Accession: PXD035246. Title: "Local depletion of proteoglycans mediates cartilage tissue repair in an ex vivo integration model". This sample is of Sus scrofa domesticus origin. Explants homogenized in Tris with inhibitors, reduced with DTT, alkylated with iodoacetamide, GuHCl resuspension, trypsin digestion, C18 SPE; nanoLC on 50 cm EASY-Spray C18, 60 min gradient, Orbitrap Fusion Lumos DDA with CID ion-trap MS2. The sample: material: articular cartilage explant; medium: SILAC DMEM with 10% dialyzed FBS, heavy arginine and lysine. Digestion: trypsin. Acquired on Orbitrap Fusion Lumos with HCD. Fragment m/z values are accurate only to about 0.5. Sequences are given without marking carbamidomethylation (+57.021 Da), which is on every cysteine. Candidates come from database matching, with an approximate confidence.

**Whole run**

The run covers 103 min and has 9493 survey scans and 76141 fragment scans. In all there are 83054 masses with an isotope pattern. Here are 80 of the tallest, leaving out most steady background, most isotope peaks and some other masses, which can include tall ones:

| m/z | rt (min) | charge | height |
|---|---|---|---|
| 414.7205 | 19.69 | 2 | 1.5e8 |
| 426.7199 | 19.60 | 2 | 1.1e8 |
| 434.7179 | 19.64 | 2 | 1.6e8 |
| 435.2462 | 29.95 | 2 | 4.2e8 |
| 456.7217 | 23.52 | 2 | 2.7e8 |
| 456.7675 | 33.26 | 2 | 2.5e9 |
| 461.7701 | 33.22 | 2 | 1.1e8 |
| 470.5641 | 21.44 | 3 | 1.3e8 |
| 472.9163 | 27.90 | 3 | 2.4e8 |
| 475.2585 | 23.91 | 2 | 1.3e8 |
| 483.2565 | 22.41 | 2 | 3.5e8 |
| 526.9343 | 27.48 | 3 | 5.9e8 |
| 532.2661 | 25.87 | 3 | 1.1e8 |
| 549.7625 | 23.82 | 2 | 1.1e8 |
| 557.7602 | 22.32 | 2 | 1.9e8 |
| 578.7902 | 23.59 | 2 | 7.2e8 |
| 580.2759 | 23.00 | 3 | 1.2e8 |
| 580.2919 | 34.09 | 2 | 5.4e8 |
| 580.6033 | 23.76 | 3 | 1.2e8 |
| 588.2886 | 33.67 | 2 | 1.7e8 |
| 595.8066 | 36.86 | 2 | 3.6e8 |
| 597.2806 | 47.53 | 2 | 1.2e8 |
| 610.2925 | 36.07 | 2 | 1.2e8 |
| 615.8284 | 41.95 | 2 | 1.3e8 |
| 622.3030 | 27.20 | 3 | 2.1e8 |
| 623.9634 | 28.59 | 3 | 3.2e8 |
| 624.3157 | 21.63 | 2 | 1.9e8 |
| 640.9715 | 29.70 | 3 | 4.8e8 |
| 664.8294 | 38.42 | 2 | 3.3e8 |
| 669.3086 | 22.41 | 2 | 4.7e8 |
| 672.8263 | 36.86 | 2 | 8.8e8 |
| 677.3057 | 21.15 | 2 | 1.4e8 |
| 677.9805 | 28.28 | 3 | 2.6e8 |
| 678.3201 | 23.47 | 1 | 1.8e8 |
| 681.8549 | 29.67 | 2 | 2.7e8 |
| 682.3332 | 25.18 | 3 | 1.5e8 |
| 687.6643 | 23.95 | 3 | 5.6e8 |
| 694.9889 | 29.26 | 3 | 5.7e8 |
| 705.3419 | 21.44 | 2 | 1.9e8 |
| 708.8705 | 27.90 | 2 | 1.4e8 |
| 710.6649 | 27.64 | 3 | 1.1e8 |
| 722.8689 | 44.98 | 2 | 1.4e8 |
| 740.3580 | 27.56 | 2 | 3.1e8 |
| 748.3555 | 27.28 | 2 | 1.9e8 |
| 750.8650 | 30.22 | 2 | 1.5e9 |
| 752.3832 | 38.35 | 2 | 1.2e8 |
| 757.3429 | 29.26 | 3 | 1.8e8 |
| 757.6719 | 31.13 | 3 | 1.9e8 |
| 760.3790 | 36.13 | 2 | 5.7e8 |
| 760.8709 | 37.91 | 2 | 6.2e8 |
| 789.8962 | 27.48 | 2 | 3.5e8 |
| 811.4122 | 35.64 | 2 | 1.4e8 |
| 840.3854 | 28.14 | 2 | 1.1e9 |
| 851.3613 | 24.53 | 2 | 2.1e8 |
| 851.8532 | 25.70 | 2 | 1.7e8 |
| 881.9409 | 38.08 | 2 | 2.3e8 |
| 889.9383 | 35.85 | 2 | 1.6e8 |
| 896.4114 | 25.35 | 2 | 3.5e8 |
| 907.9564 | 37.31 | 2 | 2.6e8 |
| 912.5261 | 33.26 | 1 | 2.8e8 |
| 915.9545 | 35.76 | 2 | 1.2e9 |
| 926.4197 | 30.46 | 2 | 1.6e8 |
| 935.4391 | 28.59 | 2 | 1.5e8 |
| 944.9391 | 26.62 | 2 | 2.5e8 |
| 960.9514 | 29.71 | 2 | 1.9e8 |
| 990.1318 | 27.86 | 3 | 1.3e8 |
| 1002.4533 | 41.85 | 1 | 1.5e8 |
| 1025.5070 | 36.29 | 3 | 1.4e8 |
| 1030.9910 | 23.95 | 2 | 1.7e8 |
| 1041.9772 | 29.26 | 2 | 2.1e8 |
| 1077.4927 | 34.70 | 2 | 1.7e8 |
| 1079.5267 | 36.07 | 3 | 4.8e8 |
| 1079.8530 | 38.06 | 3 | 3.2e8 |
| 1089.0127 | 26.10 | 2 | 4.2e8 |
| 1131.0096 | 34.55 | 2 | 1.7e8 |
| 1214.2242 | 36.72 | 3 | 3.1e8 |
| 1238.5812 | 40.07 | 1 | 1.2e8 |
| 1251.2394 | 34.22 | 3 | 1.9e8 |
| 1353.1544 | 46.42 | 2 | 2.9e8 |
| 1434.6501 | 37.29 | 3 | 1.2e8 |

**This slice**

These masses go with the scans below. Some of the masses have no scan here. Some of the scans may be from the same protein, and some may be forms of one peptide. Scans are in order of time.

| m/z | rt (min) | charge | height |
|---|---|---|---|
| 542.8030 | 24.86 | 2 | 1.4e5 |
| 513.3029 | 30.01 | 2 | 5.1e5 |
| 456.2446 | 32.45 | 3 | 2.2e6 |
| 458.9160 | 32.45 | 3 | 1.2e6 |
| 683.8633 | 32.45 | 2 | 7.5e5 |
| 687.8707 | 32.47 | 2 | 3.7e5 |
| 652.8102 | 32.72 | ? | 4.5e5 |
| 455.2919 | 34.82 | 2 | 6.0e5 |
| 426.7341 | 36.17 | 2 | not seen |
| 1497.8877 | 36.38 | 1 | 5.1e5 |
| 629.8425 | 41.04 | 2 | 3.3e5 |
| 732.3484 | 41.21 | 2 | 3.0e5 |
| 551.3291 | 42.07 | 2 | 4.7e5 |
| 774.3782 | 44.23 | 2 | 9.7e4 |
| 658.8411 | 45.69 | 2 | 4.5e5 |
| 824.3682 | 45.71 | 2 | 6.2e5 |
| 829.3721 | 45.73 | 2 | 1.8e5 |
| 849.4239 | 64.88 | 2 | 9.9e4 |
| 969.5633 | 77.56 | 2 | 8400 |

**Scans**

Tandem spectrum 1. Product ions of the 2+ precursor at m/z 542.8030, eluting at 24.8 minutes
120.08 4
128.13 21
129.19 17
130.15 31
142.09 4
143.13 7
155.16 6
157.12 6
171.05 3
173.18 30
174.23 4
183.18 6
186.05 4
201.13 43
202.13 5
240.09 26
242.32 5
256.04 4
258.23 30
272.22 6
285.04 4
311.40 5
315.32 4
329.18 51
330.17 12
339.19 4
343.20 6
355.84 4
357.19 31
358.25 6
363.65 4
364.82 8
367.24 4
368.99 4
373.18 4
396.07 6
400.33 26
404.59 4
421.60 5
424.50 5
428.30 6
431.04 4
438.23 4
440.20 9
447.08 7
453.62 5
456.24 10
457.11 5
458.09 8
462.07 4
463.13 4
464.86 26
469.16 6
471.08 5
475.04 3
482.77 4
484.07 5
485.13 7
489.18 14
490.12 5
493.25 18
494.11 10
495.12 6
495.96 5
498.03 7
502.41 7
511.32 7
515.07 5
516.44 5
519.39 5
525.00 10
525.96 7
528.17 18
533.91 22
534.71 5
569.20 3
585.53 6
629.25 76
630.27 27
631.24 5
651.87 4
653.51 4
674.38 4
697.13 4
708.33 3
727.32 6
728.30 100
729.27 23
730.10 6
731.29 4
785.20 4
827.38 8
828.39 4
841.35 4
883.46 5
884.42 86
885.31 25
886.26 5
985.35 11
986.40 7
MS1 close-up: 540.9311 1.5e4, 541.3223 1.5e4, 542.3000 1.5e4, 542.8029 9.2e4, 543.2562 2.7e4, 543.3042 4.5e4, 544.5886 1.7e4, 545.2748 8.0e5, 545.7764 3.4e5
Best hit: VTGVVTQGASR(+10.01) (confident)
Source protein: Lactadherin (MFGE8, P79385)
Assigned peaks:
  728.30 y(7)
  884.42 y(9)
  629.25 y(6)
  329.18 a(4)
  201.13 b(2)
  357.19 b(4)
  258.23 b(3)
  173.18 a(2)
  630.27 y(6)+i
  240.09 b(3)-H2O
  400.33 y(4)
  885.31 y(9)+i
  729.27 y(7)+i
  533.91 precursor-H2O²⁺
  528.17 y(5)
  493.25 y(10)²⁺
  985.35 y(10)
  456.24 b(5)
  827.38 y(8)
  986.40 y(10)+i
  343.20 y(3)
  358.25 b(4)+i
  272.22 y(2)
  883.46 b(10)-NH3
  339.19 b(4)-H2O
  438.23 b(5)-H2O
  828.39 y(8)+i

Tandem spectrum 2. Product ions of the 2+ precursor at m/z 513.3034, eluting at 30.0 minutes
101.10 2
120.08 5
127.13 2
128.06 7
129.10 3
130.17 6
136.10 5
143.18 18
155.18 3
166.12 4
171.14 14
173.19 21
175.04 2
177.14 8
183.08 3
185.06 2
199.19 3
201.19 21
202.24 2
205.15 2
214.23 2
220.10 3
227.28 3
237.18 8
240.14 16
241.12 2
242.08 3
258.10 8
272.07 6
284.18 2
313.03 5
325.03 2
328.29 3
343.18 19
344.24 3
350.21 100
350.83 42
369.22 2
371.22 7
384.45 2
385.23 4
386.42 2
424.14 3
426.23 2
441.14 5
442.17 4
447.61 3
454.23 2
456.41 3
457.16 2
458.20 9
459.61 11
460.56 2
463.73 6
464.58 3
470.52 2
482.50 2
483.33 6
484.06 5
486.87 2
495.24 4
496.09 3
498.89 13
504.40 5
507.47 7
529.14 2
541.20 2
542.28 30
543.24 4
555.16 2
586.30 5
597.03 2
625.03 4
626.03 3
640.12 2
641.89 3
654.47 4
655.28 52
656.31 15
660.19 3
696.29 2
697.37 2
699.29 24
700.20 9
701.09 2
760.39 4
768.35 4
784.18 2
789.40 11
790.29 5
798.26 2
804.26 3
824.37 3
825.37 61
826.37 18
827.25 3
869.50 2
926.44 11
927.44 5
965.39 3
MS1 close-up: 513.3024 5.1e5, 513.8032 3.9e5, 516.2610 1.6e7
Best hit: VTGIITQGAR(+10.01) (confident)
Source protein: Lactadherin (MFGE8, P79385)
Assigned peaks:
  825.37 y(8)
  655.28 y(6)
  542.28 y(5)
  201.19 b(2)
  173.19 a(2)
  343.18 a(4)
  826.37 y(8)+i
  240.14 b(3)-H2O
  656.31 y(6)+i
  926.44 y(9)
  258.10 b(3)
  371.22 b(4)
  313.03 y(3)
  441.14 y(4)
  927.44 y(9)+i
  543.24 y(5)+i
  768.35 y(7)
  183.08 b(2)-H2O
  424.14 y(4)-NH3
  824.37 b(9)-NH3
  185.06 y(1)
  696.29 b(7)-NH3

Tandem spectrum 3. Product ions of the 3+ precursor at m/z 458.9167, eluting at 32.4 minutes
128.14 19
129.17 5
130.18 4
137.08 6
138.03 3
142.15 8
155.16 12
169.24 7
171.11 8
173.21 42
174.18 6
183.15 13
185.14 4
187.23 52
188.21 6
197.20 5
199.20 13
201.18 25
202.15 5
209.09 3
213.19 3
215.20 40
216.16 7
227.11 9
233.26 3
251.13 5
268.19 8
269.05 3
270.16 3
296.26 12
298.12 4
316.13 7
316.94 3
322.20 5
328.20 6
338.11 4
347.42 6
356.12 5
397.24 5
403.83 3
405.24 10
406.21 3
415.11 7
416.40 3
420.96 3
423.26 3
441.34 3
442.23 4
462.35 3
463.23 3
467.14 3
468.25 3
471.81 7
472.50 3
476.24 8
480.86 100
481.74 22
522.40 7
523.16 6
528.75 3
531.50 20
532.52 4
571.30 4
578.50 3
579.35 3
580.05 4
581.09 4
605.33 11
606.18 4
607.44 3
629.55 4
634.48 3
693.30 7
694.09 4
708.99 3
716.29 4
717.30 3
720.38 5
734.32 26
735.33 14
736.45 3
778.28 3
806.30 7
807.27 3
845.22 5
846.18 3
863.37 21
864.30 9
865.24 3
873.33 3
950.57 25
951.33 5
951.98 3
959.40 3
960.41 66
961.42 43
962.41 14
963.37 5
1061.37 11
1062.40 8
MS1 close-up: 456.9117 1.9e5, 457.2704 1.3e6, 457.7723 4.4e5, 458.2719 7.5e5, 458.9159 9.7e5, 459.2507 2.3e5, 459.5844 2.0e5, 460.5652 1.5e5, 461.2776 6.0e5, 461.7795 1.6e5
Best hit: VTLTPEEEAHLK(+8.01) (confident)
Source protein: L-lactate dehydrogenase A chain (LDHA, P00339)
Assigned peaks:
  480.86 y(8)²⁺
  960.41 y(8)
  961.42 y(8)+i
  173.21 a(2)
  734.32 y(6)
  201.18 b(2)
  863.37 y(7)
  531.50 y(9)²⁺
  735.33 y(6)+i
  183.15 b(2)-H2O
  155.16 y(1)
  1061.37 y(9)
  605.33 y(5)
  405.24 y(3)
  864.30 y(7)+i
  268.19 y(2)
  476.24 y(4)
  1062.40 y(9)+i
  137.08 y(1)-H2O
  397.24 b(4)-H2O
  606.18 y(5)+i
  406.21 y(3)+i

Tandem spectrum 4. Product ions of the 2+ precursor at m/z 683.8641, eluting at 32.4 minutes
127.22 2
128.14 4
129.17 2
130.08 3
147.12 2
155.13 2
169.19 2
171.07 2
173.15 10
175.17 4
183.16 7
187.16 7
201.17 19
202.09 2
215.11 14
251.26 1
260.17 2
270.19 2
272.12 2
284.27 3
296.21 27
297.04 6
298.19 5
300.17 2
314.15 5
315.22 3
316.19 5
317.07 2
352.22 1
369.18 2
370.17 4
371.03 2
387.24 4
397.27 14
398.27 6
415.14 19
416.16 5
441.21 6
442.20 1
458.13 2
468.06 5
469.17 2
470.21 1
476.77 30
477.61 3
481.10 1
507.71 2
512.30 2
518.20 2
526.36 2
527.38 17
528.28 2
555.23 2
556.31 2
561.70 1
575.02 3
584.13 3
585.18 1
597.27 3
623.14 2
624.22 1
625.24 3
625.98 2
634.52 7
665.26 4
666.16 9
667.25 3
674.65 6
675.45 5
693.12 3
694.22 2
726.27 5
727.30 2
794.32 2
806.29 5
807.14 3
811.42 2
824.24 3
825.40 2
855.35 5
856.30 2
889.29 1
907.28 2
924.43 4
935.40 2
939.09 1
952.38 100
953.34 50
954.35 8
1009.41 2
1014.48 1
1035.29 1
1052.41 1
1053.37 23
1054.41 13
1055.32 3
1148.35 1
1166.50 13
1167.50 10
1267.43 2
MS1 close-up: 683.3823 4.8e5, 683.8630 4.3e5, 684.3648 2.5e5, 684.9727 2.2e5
Relative to scan 3, the neutral mass is about 8.01 Da lighter. Shared peaks include that scan's b(2). Shifted by that mass: that scan's y(3) to 397.27, y(5) to 597.27, y(6) to 726.27, y(7) to 855.35, y(8) to 952.38.
Best hit: VTLTPEEEAHLK (confident)
Source protein: L-lactate dehydrogenase A chain (LDHA, P00339)
Assigned peaks:
  952.38 y(8)
  953.34 y(8)+i
  476.77 y(8)²⁺
  296.21 b(3)-H2O
  1053.37 y(9)
  415.14 b(4)
  201.17 b(2)
  527.38 y(9)²⁺
  397.27 y(3)
  1166.50 y(10)
  1054.41 y(9)+i
  173.15 a(2)
  1167.50 y(10)+i
  183.16 b(2)-H2O
  314.15 b(3)
  416.16 b(4)+i
  855.35 y(7)
  726.27 y(6)
  387.24 a(4)
  597.27 y(5)
  130.08 y(1)-NH3
  512.30 b(5)
  727.30 y(6)+i
  856.30 y(7)+i

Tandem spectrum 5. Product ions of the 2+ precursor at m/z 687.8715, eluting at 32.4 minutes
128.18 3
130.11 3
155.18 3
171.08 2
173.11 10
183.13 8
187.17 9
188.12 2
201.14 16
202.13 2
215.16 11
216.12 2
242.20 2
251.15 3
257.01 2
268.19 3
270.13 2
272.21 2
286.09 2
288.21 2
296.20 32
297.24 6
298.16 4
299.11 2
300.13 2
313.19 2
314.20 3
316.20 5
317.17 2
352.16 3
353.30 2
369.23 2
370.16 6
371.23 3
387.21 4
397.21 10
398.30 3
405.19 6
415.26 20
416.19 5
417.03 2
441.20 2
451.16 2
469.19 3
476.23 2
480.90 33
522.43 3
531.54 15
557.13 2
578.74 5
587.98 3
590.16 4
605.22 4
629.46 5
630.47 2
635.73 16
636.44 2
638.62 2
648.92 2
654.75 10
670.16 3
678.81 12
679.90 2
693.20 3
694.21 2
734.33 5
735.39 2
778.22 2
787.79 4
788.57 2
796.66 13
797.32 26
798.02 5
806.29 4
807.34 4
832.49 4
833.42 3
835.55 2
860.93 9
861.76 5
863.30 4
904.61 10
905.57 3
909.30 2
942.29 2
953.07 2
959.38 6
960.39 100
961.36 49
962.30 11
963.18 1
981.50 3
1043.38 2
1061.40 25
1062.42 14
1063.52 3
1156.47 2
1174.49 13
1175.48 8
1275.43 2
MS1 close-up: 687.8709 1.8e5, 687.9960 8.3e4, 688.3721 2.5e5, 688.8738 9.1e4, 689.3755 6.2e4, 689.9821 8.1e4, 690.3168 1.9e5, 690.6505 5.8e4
The same neutral mass as scan 3, at another charge and at about the same time. The peaks in common include that scan's y(4), y(5), y(6), y(7), y(8), y(8)²⁺, y(9) and y(9)²⁺.
Best hit: VTLTPEEEAHLK(+8.01) (confident)
Source protein: L-lactate dehydrogenase A chain (LDHA, P00339)
Assigned peaks:
  960.39 y(8)
  961.36 y(8)+i
  480.90 y(8)²⁺
  296.20 b(3)-H2O
  1061.40 y(9)
  415.26 b(4)
  201.14 b(2)
  531.54 y(9)²⁺
  1062.42 y(9)+i
  1174.49 y(10)
  678.81 precursor-H2O²⁺
  173.11 a(2)
  397.21 b(4)-H2O
  1175.48 y(10)+i
  183.13 b(2)-H2O
  405.19 y(3)
  734.33 y(6)
  416.19 b(4)+i
  863.30 y(7)
  605.22 y(5)
  398.30 b(4)-H2O+i
  251.15 y(2)-NH3
  155.18 y(1)
  268.19 y(2)
  314.20 b(3)
  735.39 y(6)+i
  476.23 y(4)

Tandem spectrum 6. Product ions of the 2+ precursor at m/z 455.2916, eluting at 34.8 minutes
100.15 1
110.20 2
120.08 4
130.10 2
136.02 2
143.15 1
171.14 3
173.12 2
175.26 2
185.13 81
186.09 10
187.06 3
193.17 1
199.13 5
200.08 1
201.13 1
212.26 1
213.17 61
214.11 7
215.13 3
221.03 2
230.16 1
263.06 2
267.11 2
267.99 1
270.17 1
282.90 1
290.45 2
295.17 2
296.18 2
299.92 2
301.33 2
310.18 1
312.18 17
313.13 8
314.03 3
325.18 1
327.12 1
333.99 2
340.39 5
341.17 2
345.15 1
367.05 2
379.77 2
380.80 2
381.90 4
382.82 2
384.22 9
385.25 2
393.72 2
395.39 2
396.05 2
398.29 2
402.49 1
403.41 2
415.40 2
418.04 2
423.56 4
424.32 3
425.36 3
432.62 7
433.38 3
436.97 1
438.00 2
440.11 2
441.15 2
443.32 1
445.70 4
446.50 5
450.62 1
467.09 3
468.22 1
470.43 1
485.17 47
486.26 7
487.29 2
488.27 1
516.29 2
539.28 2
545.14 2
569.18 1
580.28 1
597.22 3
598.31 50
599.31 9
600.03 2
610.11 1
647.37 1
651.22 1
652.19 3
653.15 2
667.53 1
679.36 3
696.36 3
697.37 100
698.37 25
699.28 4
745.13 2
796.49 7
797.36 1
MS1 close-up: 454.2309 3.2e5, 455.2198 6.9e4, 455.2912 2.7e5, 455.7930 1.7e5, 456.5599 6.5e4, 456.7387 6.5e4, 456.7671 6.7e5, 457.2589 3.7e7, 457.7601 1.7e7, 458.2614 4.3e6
Best hit: LVVITAGAR(+10.01) (confident)
Source protein: L-lactate dehydrogenase A chain (LDHA, P00339)
Assigned peaks:
  697.37 y(7)
  185.13 y(1) or a(2)
  213.17 b(2)
  598.31 y(6)
  485.17 y(5)
  698.37 y(7)+i
  312.18 b(3)
  384.22 y(4)
  599.31 y(6)+i
  313.13 y(3)
  486.26 y(5)+i
  796.49 y(8)
  679.36 y(7)-H2O
  385.25 y(4)+i
  797.36 y(8)+i

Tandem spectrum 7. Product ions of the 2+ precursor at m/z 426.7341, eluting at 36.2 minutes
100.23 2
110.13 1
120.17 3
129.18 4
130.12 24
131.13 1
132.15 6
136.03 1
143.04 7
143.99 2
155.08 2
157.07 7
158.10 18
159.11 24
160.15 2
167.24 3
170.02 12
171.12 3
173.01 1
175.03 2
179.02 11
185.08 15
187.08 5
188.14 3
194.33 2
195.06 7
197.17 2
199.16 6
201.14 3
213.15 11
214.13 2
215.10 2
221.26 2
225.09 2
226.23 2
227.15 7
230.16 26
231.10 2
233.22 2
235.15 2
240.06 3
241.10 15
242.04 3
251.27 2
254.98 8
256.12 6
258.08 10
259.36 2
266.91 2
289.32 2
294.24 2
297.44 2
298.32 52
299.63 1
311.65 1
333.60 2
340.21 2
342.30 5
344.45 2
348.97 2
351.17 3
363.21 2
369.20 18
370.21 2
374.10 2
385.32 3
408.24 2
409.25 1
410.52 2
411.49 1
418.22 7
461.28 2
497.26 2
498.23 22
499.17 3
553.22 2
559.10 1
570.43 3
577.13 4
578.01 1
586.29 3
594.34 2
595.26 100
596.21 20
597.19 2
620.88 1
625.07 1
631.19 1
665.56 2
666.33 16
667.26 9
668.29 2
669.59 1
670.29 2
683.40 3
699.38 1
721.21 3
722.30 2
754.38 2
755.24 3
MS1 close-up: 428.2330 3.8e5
Best hit: WAPELAR(+10.01) (confident)
Source protein: Lactadherin (MFGE8, P79385)
Assigned peaks:
  595.26 y(5)
  298.32 y(5)²⁺
  230.16 a(2)
  498.23 y(4)
  596.21 y(5)+i
  369.20 y(3)
  666.33 y(6)
  185.08 y(1)
  258.08 b(2)
  256.12 y(2)
  351.17 y(3)-H2O
  240.06 b(2)-H2O
  499.17 y(4)+i
  370.21 y(3)+i

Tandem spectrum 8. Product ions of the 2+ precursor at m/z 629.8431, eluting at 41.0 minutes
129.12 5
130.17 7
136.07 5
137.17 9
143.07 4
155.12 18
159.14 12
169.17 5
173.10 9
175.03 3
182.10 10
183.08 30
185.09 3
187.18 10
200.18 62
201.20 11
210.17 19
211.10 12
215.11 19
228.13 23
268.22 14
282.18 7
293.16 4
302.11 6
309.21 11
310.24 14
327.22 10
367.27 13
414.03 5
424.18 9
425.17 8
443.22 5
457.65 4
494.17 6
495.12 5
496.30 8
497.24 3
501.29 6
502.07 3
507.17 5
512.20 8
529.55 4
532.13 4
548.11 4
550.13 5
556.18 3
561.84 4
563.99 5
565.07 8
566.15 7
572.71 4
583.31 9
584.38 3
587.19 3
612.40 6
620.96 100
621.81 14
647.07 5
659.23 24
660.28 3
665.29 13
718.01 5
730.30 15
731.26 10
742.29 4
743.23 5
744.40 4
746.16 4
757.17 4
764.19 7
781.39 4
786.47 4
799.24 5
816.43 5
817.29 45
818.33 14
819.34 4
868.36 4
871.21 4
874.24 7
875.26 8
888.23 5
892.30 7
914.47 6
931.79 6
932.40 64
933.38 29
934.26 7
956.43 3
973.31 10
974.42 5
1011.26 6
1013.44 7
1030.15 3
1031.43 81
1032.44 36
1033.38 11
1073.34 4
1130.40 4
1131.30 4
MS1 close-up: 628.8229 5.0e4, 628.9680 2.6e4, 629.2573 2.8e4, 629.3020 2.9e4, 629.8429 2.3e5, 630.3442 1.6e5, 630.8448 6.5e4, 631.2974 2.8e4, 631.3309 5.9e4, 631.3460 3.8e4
Best hit: QVVDSAYEVIK(+8.01) (confident)
Source protein: L-lactate dehydrogenase A chain (LDHA, P00339)
Assigned peaks:
  620.96 precursor-H2O²⁺
  1031.43 y(9)
  932.40 y(8)
  200.18 a(2)
  817.29 y(7)
  1032.44 y(9)+i
  933.38 y(8)+i
  659.23 y(5)
  228.13 b(2)
  210.17 b(2)-H2O
  155.12 y(1)
  730.30 y(6)
  268.22 y(2)
  310.24 b(3)-NH3
  818.33 y(7)+i
  367.27 y(3)
  309.21 b(3)-H2O
  973.31 b(9)-H2O
  327.22 b(3)
  583.31 b(6)-NH3
  137.17 y(1)-H2O
  424.18 b(4)-H2O
  496.30 y(4)
  512.20 b(5)-NH3
  875.26 b(8)-NH3
  892.30 b(8)
  874.24 b(8)-H2O
  1013.44 y(9)-H2O
  914.47 y(8)-H2O
  136.07 imm(Y)
  660.28 y(5)+i
  497.24 y(4)+i
  584.38 b(6)-NH3+i

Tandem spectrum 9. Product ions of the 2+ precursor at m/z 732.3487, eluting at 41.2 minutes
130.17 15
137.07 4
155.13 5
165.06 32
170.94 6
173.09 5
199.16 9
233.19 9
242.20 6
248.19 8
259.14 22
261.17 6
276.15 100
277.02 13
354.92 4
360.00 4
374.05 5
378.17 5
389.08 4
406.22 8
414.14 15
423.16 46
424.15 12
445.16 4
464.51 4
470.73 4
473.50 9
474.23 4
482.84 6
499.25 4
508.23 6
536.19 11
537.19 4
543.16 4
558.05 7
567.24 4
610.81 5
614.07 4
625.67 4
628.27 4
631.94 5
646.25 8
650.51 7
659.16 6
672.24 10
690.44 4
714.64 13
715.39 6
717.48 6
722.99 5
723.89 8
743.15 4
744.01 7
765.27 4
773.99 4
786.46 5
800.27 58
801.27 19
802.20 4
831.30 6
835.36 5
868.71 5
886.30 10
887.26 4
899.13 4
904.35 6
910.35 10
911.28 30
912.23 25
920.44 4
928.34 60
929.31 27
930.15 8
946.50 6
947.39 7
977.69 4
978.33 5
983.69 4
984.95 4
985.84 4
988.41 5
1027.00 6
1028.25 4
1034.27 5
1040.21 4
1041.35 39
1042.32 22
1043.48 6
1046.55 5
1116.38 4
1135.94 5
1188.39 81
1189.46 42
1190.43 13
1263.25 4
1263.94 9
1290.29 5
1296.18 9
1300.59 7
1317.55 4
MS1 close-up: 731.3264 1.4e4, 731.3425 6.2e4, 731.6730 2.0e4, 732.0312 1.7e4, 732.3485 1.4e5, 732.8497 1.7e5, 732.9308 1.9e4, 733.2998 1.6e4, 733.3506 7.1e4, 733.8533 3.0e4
Best hit: FQFIQGAEESGDK(+8.01) (confident)
Source protein: Lactadherin (MFGE8, P79385)
Assigned peaks:
  276.15 b(2)
  1188.39 y(11)
  928.34 y(9)
  800.27 y(8)
  423.16 b(3)
  1189.46 y(11)+i
  1041.35 y(10)
  911.28 y(9)-NH3
  929.31 y(9)+i
  1042.32 y(10)+i
  259.14 b(2)-NH3
  801.27 y(8)+i
  414.14 y(4)
  424.15 b(3)+i
  536.19 b(4)
  910.35 y(9)-H2O
  672.24 y(6)
  406.22 b(3)-NH3
  646.25 b(5)-H2O
  508.23 a(4)
  904.35 b(8)-NH3
  155.13 y(1)
  537.19 b(4)+i
  543.16 y(5)
  137.07 y(1)-H2O

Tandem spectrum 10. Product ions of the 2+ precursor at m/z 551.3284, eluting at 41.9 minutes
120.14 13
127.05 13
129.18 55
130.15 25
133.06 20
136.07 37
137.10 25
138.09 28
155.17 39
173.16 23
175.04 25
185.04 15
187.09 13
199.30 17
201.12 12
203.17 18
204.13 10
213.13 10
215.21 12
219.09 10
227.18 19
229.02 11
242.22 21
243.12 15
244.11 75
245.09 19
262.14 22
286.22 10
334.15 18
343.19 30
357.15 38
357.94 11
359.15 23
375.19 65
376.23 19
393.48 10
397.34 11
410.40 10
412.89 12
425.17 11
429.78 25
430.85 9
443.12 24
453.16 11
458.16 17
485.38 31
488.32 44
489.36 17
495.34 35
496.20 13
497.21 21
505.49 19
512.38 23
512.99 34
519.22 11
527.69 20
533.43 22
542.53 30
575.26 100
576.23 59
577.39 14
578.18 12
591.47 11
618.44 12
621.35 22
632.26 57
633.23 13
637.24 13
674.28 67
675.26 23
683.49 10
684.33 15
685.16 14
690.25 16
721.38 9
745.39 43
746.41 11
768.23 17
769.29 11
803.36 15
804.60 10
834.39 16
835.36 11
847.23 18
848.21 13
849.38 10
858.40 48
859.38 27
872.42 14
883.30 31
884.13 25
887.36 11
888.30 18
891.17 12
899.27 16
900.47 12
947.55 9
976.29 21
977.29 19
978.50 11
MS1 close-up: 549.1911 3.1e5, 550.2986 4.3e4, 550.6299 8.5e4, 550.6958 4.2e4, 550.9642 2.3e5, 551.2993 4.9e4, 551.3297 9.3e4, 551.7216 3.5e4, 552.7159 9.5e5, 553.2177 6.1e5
Best hit: DQLIHNLLK(+8.01) (confident)
Source protein: L-lactate dehydrogenase A chain (LDHA, P00339)
Assigned peaks:
  244.11 b(2)
  632.26 y(5)
  858.40 y(7)
  745.39 y(6)
  155.17 y(1)
  357.15 b(3)
  495.34 y(4)
  542.53 precursor-H2O²⁺
  859.38 y(7)+i
  227.18 b(2)-NH3
  834.39 b(7)
  633.23 y(5)+i
  496.20 y(4)+i
  746.41 y(6)+i
  947.55 b(8)
  721.38 b(6)

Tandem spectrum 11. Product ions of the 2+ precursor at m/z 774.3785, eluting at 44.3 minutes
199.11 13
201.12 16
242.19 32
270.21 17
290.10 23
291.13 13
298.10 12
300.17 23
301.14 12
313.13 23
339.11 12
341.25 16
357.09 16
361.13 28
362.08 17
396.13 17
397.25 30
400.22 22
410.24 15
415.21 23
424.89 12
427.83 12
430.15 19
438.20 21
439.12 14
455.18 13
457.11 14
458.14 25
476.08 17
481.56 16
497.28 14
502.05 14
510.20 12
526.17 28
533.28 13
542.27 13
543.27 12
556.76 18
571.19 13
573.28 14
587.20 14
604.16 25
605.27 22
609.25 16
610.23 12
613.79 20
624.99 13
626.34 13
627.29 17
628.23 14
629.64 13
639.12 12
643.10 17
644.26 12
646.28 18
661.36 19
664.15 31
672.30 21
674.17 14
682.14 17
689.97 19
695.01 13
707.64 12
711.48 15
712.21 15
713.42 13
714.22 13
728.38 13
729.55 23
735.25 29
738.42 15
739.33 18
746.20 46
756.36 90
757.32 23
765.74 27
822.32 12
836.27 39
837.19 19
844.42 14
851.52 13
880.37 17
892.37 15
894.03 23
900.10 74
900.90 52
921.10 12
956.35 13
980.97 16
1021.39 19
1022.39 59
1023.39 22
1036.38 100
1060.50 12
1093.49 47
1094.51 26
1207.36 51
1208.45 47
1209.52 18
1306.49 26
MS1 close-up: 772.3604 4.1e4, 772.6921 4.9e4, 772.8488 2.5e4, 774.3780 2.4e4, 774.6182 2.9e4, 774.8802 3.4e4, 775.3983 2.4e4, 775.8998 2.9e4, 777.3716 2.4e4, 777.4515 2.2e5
Best hit: AGIVNAWTASNYDR(+10.01) (confident)
Source protein: Lactadherin (MFGE8, P79385)
Assigned peaks:
  1022.39 y(8)
  1207.36 y(10)
  1093.49 y(9)
  1208.45 y(10)+i
  836.27 y(7)
  242.19 b(3)
  664.15 y(5)
  735.25 y(6)
  526.17 b(6)
  1094.51 y(9)+i
  1306.49 y(11)
  300.17 y(2)
  313.13 a(4)
  1023.39 y(8)+i
  438.20 b(5)-NH3
  837.19 y(7)+i
  341.25 b(4)
  712.21 b(7)
  455.18 b(5)

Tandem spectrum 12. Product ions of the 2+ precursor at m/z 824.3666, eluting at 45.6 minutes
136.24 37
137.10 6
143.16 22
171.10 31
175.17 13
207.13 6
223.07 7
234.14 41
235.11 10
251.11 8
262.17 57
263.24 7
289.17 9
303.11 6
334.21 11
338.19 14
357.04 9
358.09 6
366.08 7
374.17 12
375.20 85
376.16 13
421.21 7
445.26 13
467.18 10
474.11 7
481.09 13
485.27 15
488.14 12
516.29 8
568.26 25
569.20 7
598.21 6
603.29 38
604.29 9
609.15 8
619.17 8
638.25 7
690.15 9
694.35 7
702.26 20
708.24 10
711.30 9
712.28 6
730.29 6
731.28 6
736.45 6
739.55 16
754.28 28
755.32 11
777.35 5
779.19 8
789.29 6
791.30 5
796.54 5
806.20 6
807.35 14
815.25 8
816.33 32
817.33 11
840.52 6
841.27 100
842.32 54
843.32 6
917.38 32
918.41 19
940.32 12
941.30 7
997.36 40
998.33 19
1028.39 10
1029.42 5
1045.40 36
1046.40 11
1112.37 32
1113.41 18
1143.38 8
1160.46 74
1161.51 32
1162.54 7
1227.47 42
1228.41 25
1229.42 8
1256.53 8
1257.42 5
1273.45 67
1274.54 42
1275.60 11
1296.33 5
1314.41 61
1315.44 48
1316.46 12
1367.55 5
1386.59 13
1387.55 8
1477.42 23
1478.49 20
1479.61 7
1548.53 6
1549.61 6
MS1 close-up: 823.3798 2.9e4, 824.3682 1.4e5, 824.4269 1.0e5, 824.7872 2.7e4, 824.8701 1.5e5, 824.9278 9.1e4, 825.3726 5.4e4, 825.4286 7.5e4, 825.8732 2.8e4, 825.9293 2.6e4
Best hit: VAYSDDGVSWTEYR (confident)
Source protein: Lactadherin (MFGE8, P79385)
Assigned peaks:
  841.27 y(6)
  1314.41 y(11)
  842.32 y(6)+i
  1315.44 y(11)+i
  1227.47 y(10)
  997.36 y(8)
  816.33 precursor-NH3²⁺
  1112.37 y(9)
  171.10 b(2)
  754.28 y(5)
  568.26 y(4)
  1228.41 y(10)+i
  1477.42 y(12)
  143.16 a(2)
  1478.49 y(12)+i
  998.33 y(8)+i
  1113.41 y(9)+i
  739.55 y(12)²⁺
  338.19 y(2)
  807.35 b(8)
  175.17 y(1)
  940.32 y(7)
  755.32 y(5)+i
  334.21 b(3)
  708.24 b(7)
  467.18 y(3)
  690.15 b(7)-H2O
  815.25 precursor-H2O²⁺
  941.30 y(7)+i
  569.20 y(4)+i
  421.21 b(4)
  1548.53 y(13)
  1549.61 y(13)+i
  789.29 b(8)-H2O

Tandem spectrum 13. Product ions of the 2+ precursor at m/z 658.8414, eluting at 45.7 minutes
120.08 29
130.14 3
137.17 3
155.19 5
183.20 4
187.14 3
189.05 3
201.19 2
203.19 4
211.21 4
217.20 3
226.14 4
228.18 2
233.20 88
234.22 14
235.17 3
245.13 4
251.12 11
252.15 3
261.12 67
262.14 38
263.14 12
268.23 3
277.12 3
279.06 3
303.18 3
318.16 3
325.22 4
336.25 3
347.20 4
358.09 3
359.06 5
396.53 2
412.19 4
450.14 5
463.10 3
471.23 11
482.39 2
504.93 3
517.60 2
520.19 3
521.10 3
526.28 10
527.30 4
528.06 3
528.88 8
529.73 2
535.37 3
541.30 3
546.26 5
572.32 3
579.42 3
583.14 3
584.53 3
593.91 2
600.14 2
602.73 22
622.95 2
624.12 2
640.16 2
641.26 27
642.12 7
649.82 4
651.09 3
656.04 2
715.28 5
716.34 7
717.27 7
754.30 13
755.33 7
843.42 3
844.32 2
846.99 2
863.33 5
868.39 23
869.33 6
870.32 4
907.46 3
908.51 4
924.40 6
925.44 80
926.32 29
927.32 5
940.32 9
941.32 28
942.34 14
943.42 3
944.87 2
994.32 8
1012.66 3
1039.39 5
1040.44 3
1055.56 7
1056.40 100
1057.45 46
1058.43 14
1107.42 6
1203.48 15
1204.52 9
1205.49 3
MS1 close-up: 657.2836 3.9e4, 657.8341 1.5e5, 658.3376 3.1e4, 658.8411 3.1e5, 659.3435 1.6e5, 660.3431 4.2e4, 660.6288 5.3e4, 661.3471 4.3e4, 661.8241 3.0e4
Best hit: IFMGNLDNSGLK(+8.01) (confident)
Source protein: Lactadherin (MFGE8, P79385)
Assigned peaks:
  1056.40 y(10)
  233.20 a(2)
  925.44 y(9)
  261.12 b(2)
  1057.45 y(10)+i
  120.08 imm(F)
  926.32 y(9)+i
  641.26 y(6)
  868.39 y(8)
  602.73 y(11)²⁺
  1203.48 y(11)
  754.30 y(7)
  251.12 y(2)-NH3
  526.28 y(5)
  1204.52 y(11)+i
  755.33 y(7)+i
  642.12 y(6)+i
  869.33 y(8)+i
  546.26 b(5)-NH3
  1039.39 y(10)-NH3
  155.19 y(1)
  412.19 y(4)
  527.30 y(5)+i
  325.22 y(3)
  1040.44 y(10)-NH3+i
  268.23 y(2)
  907.46 y(9)-H2O

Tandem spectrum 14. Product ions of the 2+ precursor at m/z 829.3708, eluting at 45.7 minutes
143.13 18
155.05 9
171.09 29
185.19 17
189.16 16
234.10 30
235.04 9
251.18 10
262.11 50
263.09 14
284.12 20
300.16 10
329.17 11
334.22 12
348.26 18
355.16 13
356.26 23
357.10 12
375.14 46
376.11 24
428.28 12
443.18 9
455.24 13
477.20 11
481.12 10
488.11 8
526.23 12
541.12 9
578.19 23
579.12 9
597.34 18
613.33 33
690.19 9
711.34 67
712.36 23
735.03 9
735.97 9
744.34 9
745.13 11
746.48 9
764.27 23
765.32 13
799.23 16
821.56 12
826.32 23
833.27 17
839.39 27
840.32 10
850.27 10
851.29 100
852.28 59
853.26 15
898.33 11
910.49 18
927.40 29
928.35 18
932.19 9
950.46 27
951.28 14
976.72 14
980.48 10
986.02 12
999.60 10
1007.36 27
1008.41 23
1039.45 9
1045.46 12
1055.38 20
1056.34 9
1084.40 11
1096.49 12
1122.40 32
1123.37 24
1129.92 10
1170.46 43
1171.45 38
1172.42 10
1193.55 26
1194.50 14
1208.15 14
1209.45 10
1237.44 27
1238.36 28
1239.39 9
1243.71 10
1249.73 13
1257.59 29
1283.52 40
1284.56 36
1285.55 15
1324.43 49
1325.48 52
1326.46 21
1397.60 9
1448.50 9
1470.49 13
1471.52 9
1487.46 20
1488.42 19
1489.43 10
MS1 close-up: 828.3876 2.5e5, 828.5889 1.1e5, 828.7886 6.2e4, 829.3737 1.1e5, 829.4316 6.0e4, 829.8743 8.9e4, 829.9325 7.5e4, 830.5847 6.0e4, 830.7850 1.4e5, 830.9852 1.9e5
Against scan 12, this peptide measures about 10.01 Da heavier. Shared peaks include that scan's b(2) and b(3). Moved by the same mass: scan 12's y(3) to 477.20, y(4) to 578.19, y(5) to 764.27, y(6) to 851.29, y(7) to 950.46.
Best hit: VAYSDDGVSWTEYR(+10.01) (confident)
Source protein: Lactadherin (MFGE8, P79385)
Assigned peaks:
  851.29 y(6)
  852.28 y(6)+i
  1324.43 y(11)
  1122.40 y(9)
  171.09 b(2)
  1007.36 y(8)
  950.46 y(7)
  1237.44 y(10)
  1123.37 y(9)+i
  578.19 y(4)
  764.27 y(5)
  1487.46 y(12)
  1488.42 y(12)+i
  833.27 y(6)-H2O
  951.28 y(7)+i
  1470.49 y(12)-NH3
  765.32 y(5)+i
  334.22 b(3)
  477.20 y(3)
  1471.52 y(12)-NH3+i
  744.34 y(12)²⁺
  690.19 b(7)-H2O
  579.12 y(4)+i

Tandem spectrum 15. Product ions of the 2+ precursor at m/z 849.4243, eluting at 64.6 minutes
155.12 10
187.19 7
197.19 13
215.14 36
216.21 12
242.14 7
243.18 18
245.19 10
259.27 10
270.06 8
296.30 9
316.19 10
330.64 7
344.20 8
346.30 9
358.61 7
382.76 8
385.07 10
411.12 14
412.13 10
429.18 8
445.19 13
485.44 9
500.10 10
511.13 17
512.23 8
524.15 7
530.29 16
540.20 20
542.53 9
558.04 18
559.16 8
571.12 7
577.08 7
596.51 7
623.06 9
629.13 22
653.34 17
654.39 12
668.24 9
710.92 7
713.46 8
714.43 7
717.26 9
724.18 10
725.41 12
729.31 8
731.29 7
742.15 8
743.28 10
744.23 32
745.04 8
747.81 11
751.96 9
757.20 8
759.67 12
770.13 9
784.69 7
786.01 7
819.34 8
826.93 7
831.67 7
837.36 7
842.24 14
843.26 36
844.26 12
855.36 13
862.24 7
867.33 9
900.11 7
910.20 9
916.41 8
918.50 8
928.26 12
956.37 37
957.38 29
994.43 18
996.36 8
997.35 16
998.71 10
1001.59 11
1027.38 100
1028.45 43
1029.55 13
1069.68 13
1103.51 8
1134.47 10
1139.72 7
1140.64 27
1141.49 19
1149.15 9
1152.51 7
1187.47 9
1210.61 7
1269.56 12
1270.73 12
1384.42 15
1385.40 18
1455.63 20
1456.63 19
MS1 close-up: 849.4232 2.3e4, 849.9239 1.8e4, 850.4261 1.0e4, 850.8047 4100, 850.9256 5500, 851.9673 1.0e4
Best hit: ELADEIALVDVMEDK(+8.01) (confident)
Source protein: L-lactate dehydrogenase A chain (LDHA, P00339)
Assigned peaks:
  1027.38 y(9)
  1028.45 y(9)+i
  956.37 y(8)
  215.14 a(2)
  843.26 y(7)
  744.23 y(6)
  1140.64 y(10)
  629.13 y(5)
  540.20 b(5)-H2O
  1455.63 y(13)
  1141.49 y(10)+i
  1456.63 y(13)+i
  243.18 b(2)
  558.04 b(5)
  653.34 b(6)-H2O
  530.29 y(4) or a(5)
  1384.42 y(12)
  411.12 b(4)-H2O
  855.36 b(8)
  1270.73 y(11)+i
  1269.56 y(11)
  844.26 y(7)+i
  724.18 b(7)-H2O
  155.12 y(1)
  559.16 b(5)+i
  745.04 y(6)+i
  429.18 b(4)
  270.06 y(2)
  742.15 b(7)
  837.36 b(8)-H2O

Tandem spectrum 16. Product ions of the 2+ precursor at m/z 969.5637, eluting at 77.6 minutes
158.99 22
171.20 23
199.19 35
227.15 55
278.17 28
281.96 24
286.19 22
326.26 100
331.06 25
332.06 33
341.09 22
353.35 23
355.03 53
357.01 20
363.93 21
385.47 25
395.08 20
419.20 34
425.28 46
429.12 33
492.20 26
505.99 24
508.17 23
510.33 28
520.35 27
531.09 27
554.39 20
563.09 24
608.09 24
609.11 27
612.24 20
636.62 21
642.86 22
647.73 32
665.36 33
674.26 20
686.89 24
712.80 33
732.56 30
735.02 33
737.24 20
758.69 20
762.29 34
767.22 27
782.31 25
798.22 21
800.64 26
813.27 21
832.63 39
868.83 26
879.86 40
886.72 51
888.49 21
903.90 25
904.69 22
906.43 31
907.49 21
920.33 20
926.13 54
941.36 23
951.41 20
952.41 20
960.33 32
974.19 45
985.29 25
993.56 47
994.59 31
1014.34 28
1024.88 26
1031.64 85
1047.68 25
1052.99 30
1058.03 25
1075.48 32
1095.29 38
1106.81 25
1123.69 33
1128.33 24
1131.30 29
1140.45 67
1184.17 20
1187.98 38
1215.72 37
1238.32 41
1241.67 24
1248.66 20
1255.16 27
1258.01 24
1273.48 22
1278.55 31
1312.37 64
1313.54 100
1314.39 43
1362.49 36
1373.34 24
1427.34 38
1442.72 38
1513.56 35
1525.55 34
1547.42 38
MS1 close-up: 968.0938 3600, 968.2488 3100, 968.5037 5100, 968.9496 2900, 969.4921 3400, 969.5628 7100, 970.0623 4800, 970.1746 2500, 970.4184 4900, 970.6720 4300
Best hit: LLVVSNPVDILTYVAWK(+8.01) (confident)
Source protein: L-lactate dehydrogenase A chain (LDHA, P00339)
Assigned peaks:
  326.26 b(3)
  227.15 b(2)
  425.28 b(4)
  1215.72 y(10)
  199.19 a(2)
  1513.56 y(13)
  960.33 precursor-H2O²⁺
  158.99 imm(W)
  341.09 y(2)
  888.49 y(7)
  674.26 y(5)

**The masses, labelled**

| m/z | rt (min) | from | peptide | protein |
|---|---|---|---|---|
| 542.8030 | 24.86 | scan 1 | VTGVVTQGASR(+10.01) | MFGE8 |
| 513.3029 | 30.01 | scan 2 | VTGIITQGAR(+10.01) | MFGE8 |
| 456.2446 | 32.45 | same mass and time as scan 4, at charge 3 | VTLTPEEEAHLK | LDHA |
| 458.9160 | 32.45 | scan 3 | VTLTPEEEAHLK(+8.01) | LDHA |
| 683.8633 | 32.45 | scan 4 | VTLTPEEEAHLK | LDHA |
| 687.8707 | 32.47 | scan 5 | VTLTPEEEAHLK(+8.01) | LDHA |
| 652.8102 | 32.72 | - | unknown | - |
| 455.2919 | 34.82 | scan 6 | LVVITAGAR(+10.01) | LDHA |
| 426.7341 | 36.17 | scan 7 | WAPELAR(+10.01) | MFGE8 |
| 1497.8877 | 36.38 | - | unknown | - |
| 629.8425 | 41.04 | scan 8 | QVVDSAYEVIK(+8.01) | LDHA |
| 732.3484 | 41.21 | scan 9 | FQFIQGAEESGDK(+8.01) | MFGE8 |
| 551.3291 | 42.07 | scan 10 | DQLIHNLLK(+8.01) | LDHA |
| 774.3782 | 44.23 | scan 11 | AGIVNAWTASNYDR(+10.01) | MFGE8 |
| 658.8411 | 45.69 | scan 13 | IFMGNLDNSGLK(+8.01) | MFGE8 |
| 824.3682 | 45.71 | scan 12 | VAYSDDGVSWTEYR | MFGE8 |
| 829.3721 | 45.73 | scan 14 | VAYSDDGVSWTEYR(+10.01) | MFGE8 |
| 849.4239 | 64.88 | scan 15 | ELADEIALVDVMEDK(+8.01) | LDHA |
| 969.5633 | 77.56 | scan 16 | LLVVSNPVDILTYVAWK(+8.01) | LDHA |

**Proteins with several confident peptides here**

- Scans 1, 2, 7, 9, 11, 12, 13 and 14: 7 peptides of Lactadherin (MFGE8, P79385). These scans cover residues 122-128, 132-145, 159-169, 190-214, 321-330 and 343-356 of its 409 residues.
- Scans 3, 4, 5, 6, 8, 10, 15 and 16: 6 peptides of L-lactate dehydrogenase A chain (LDHA, P00339). These scans cover residues 6-14, 43-57, 91-99, 133-149, 233-243 and 306-317 of its 332 residues.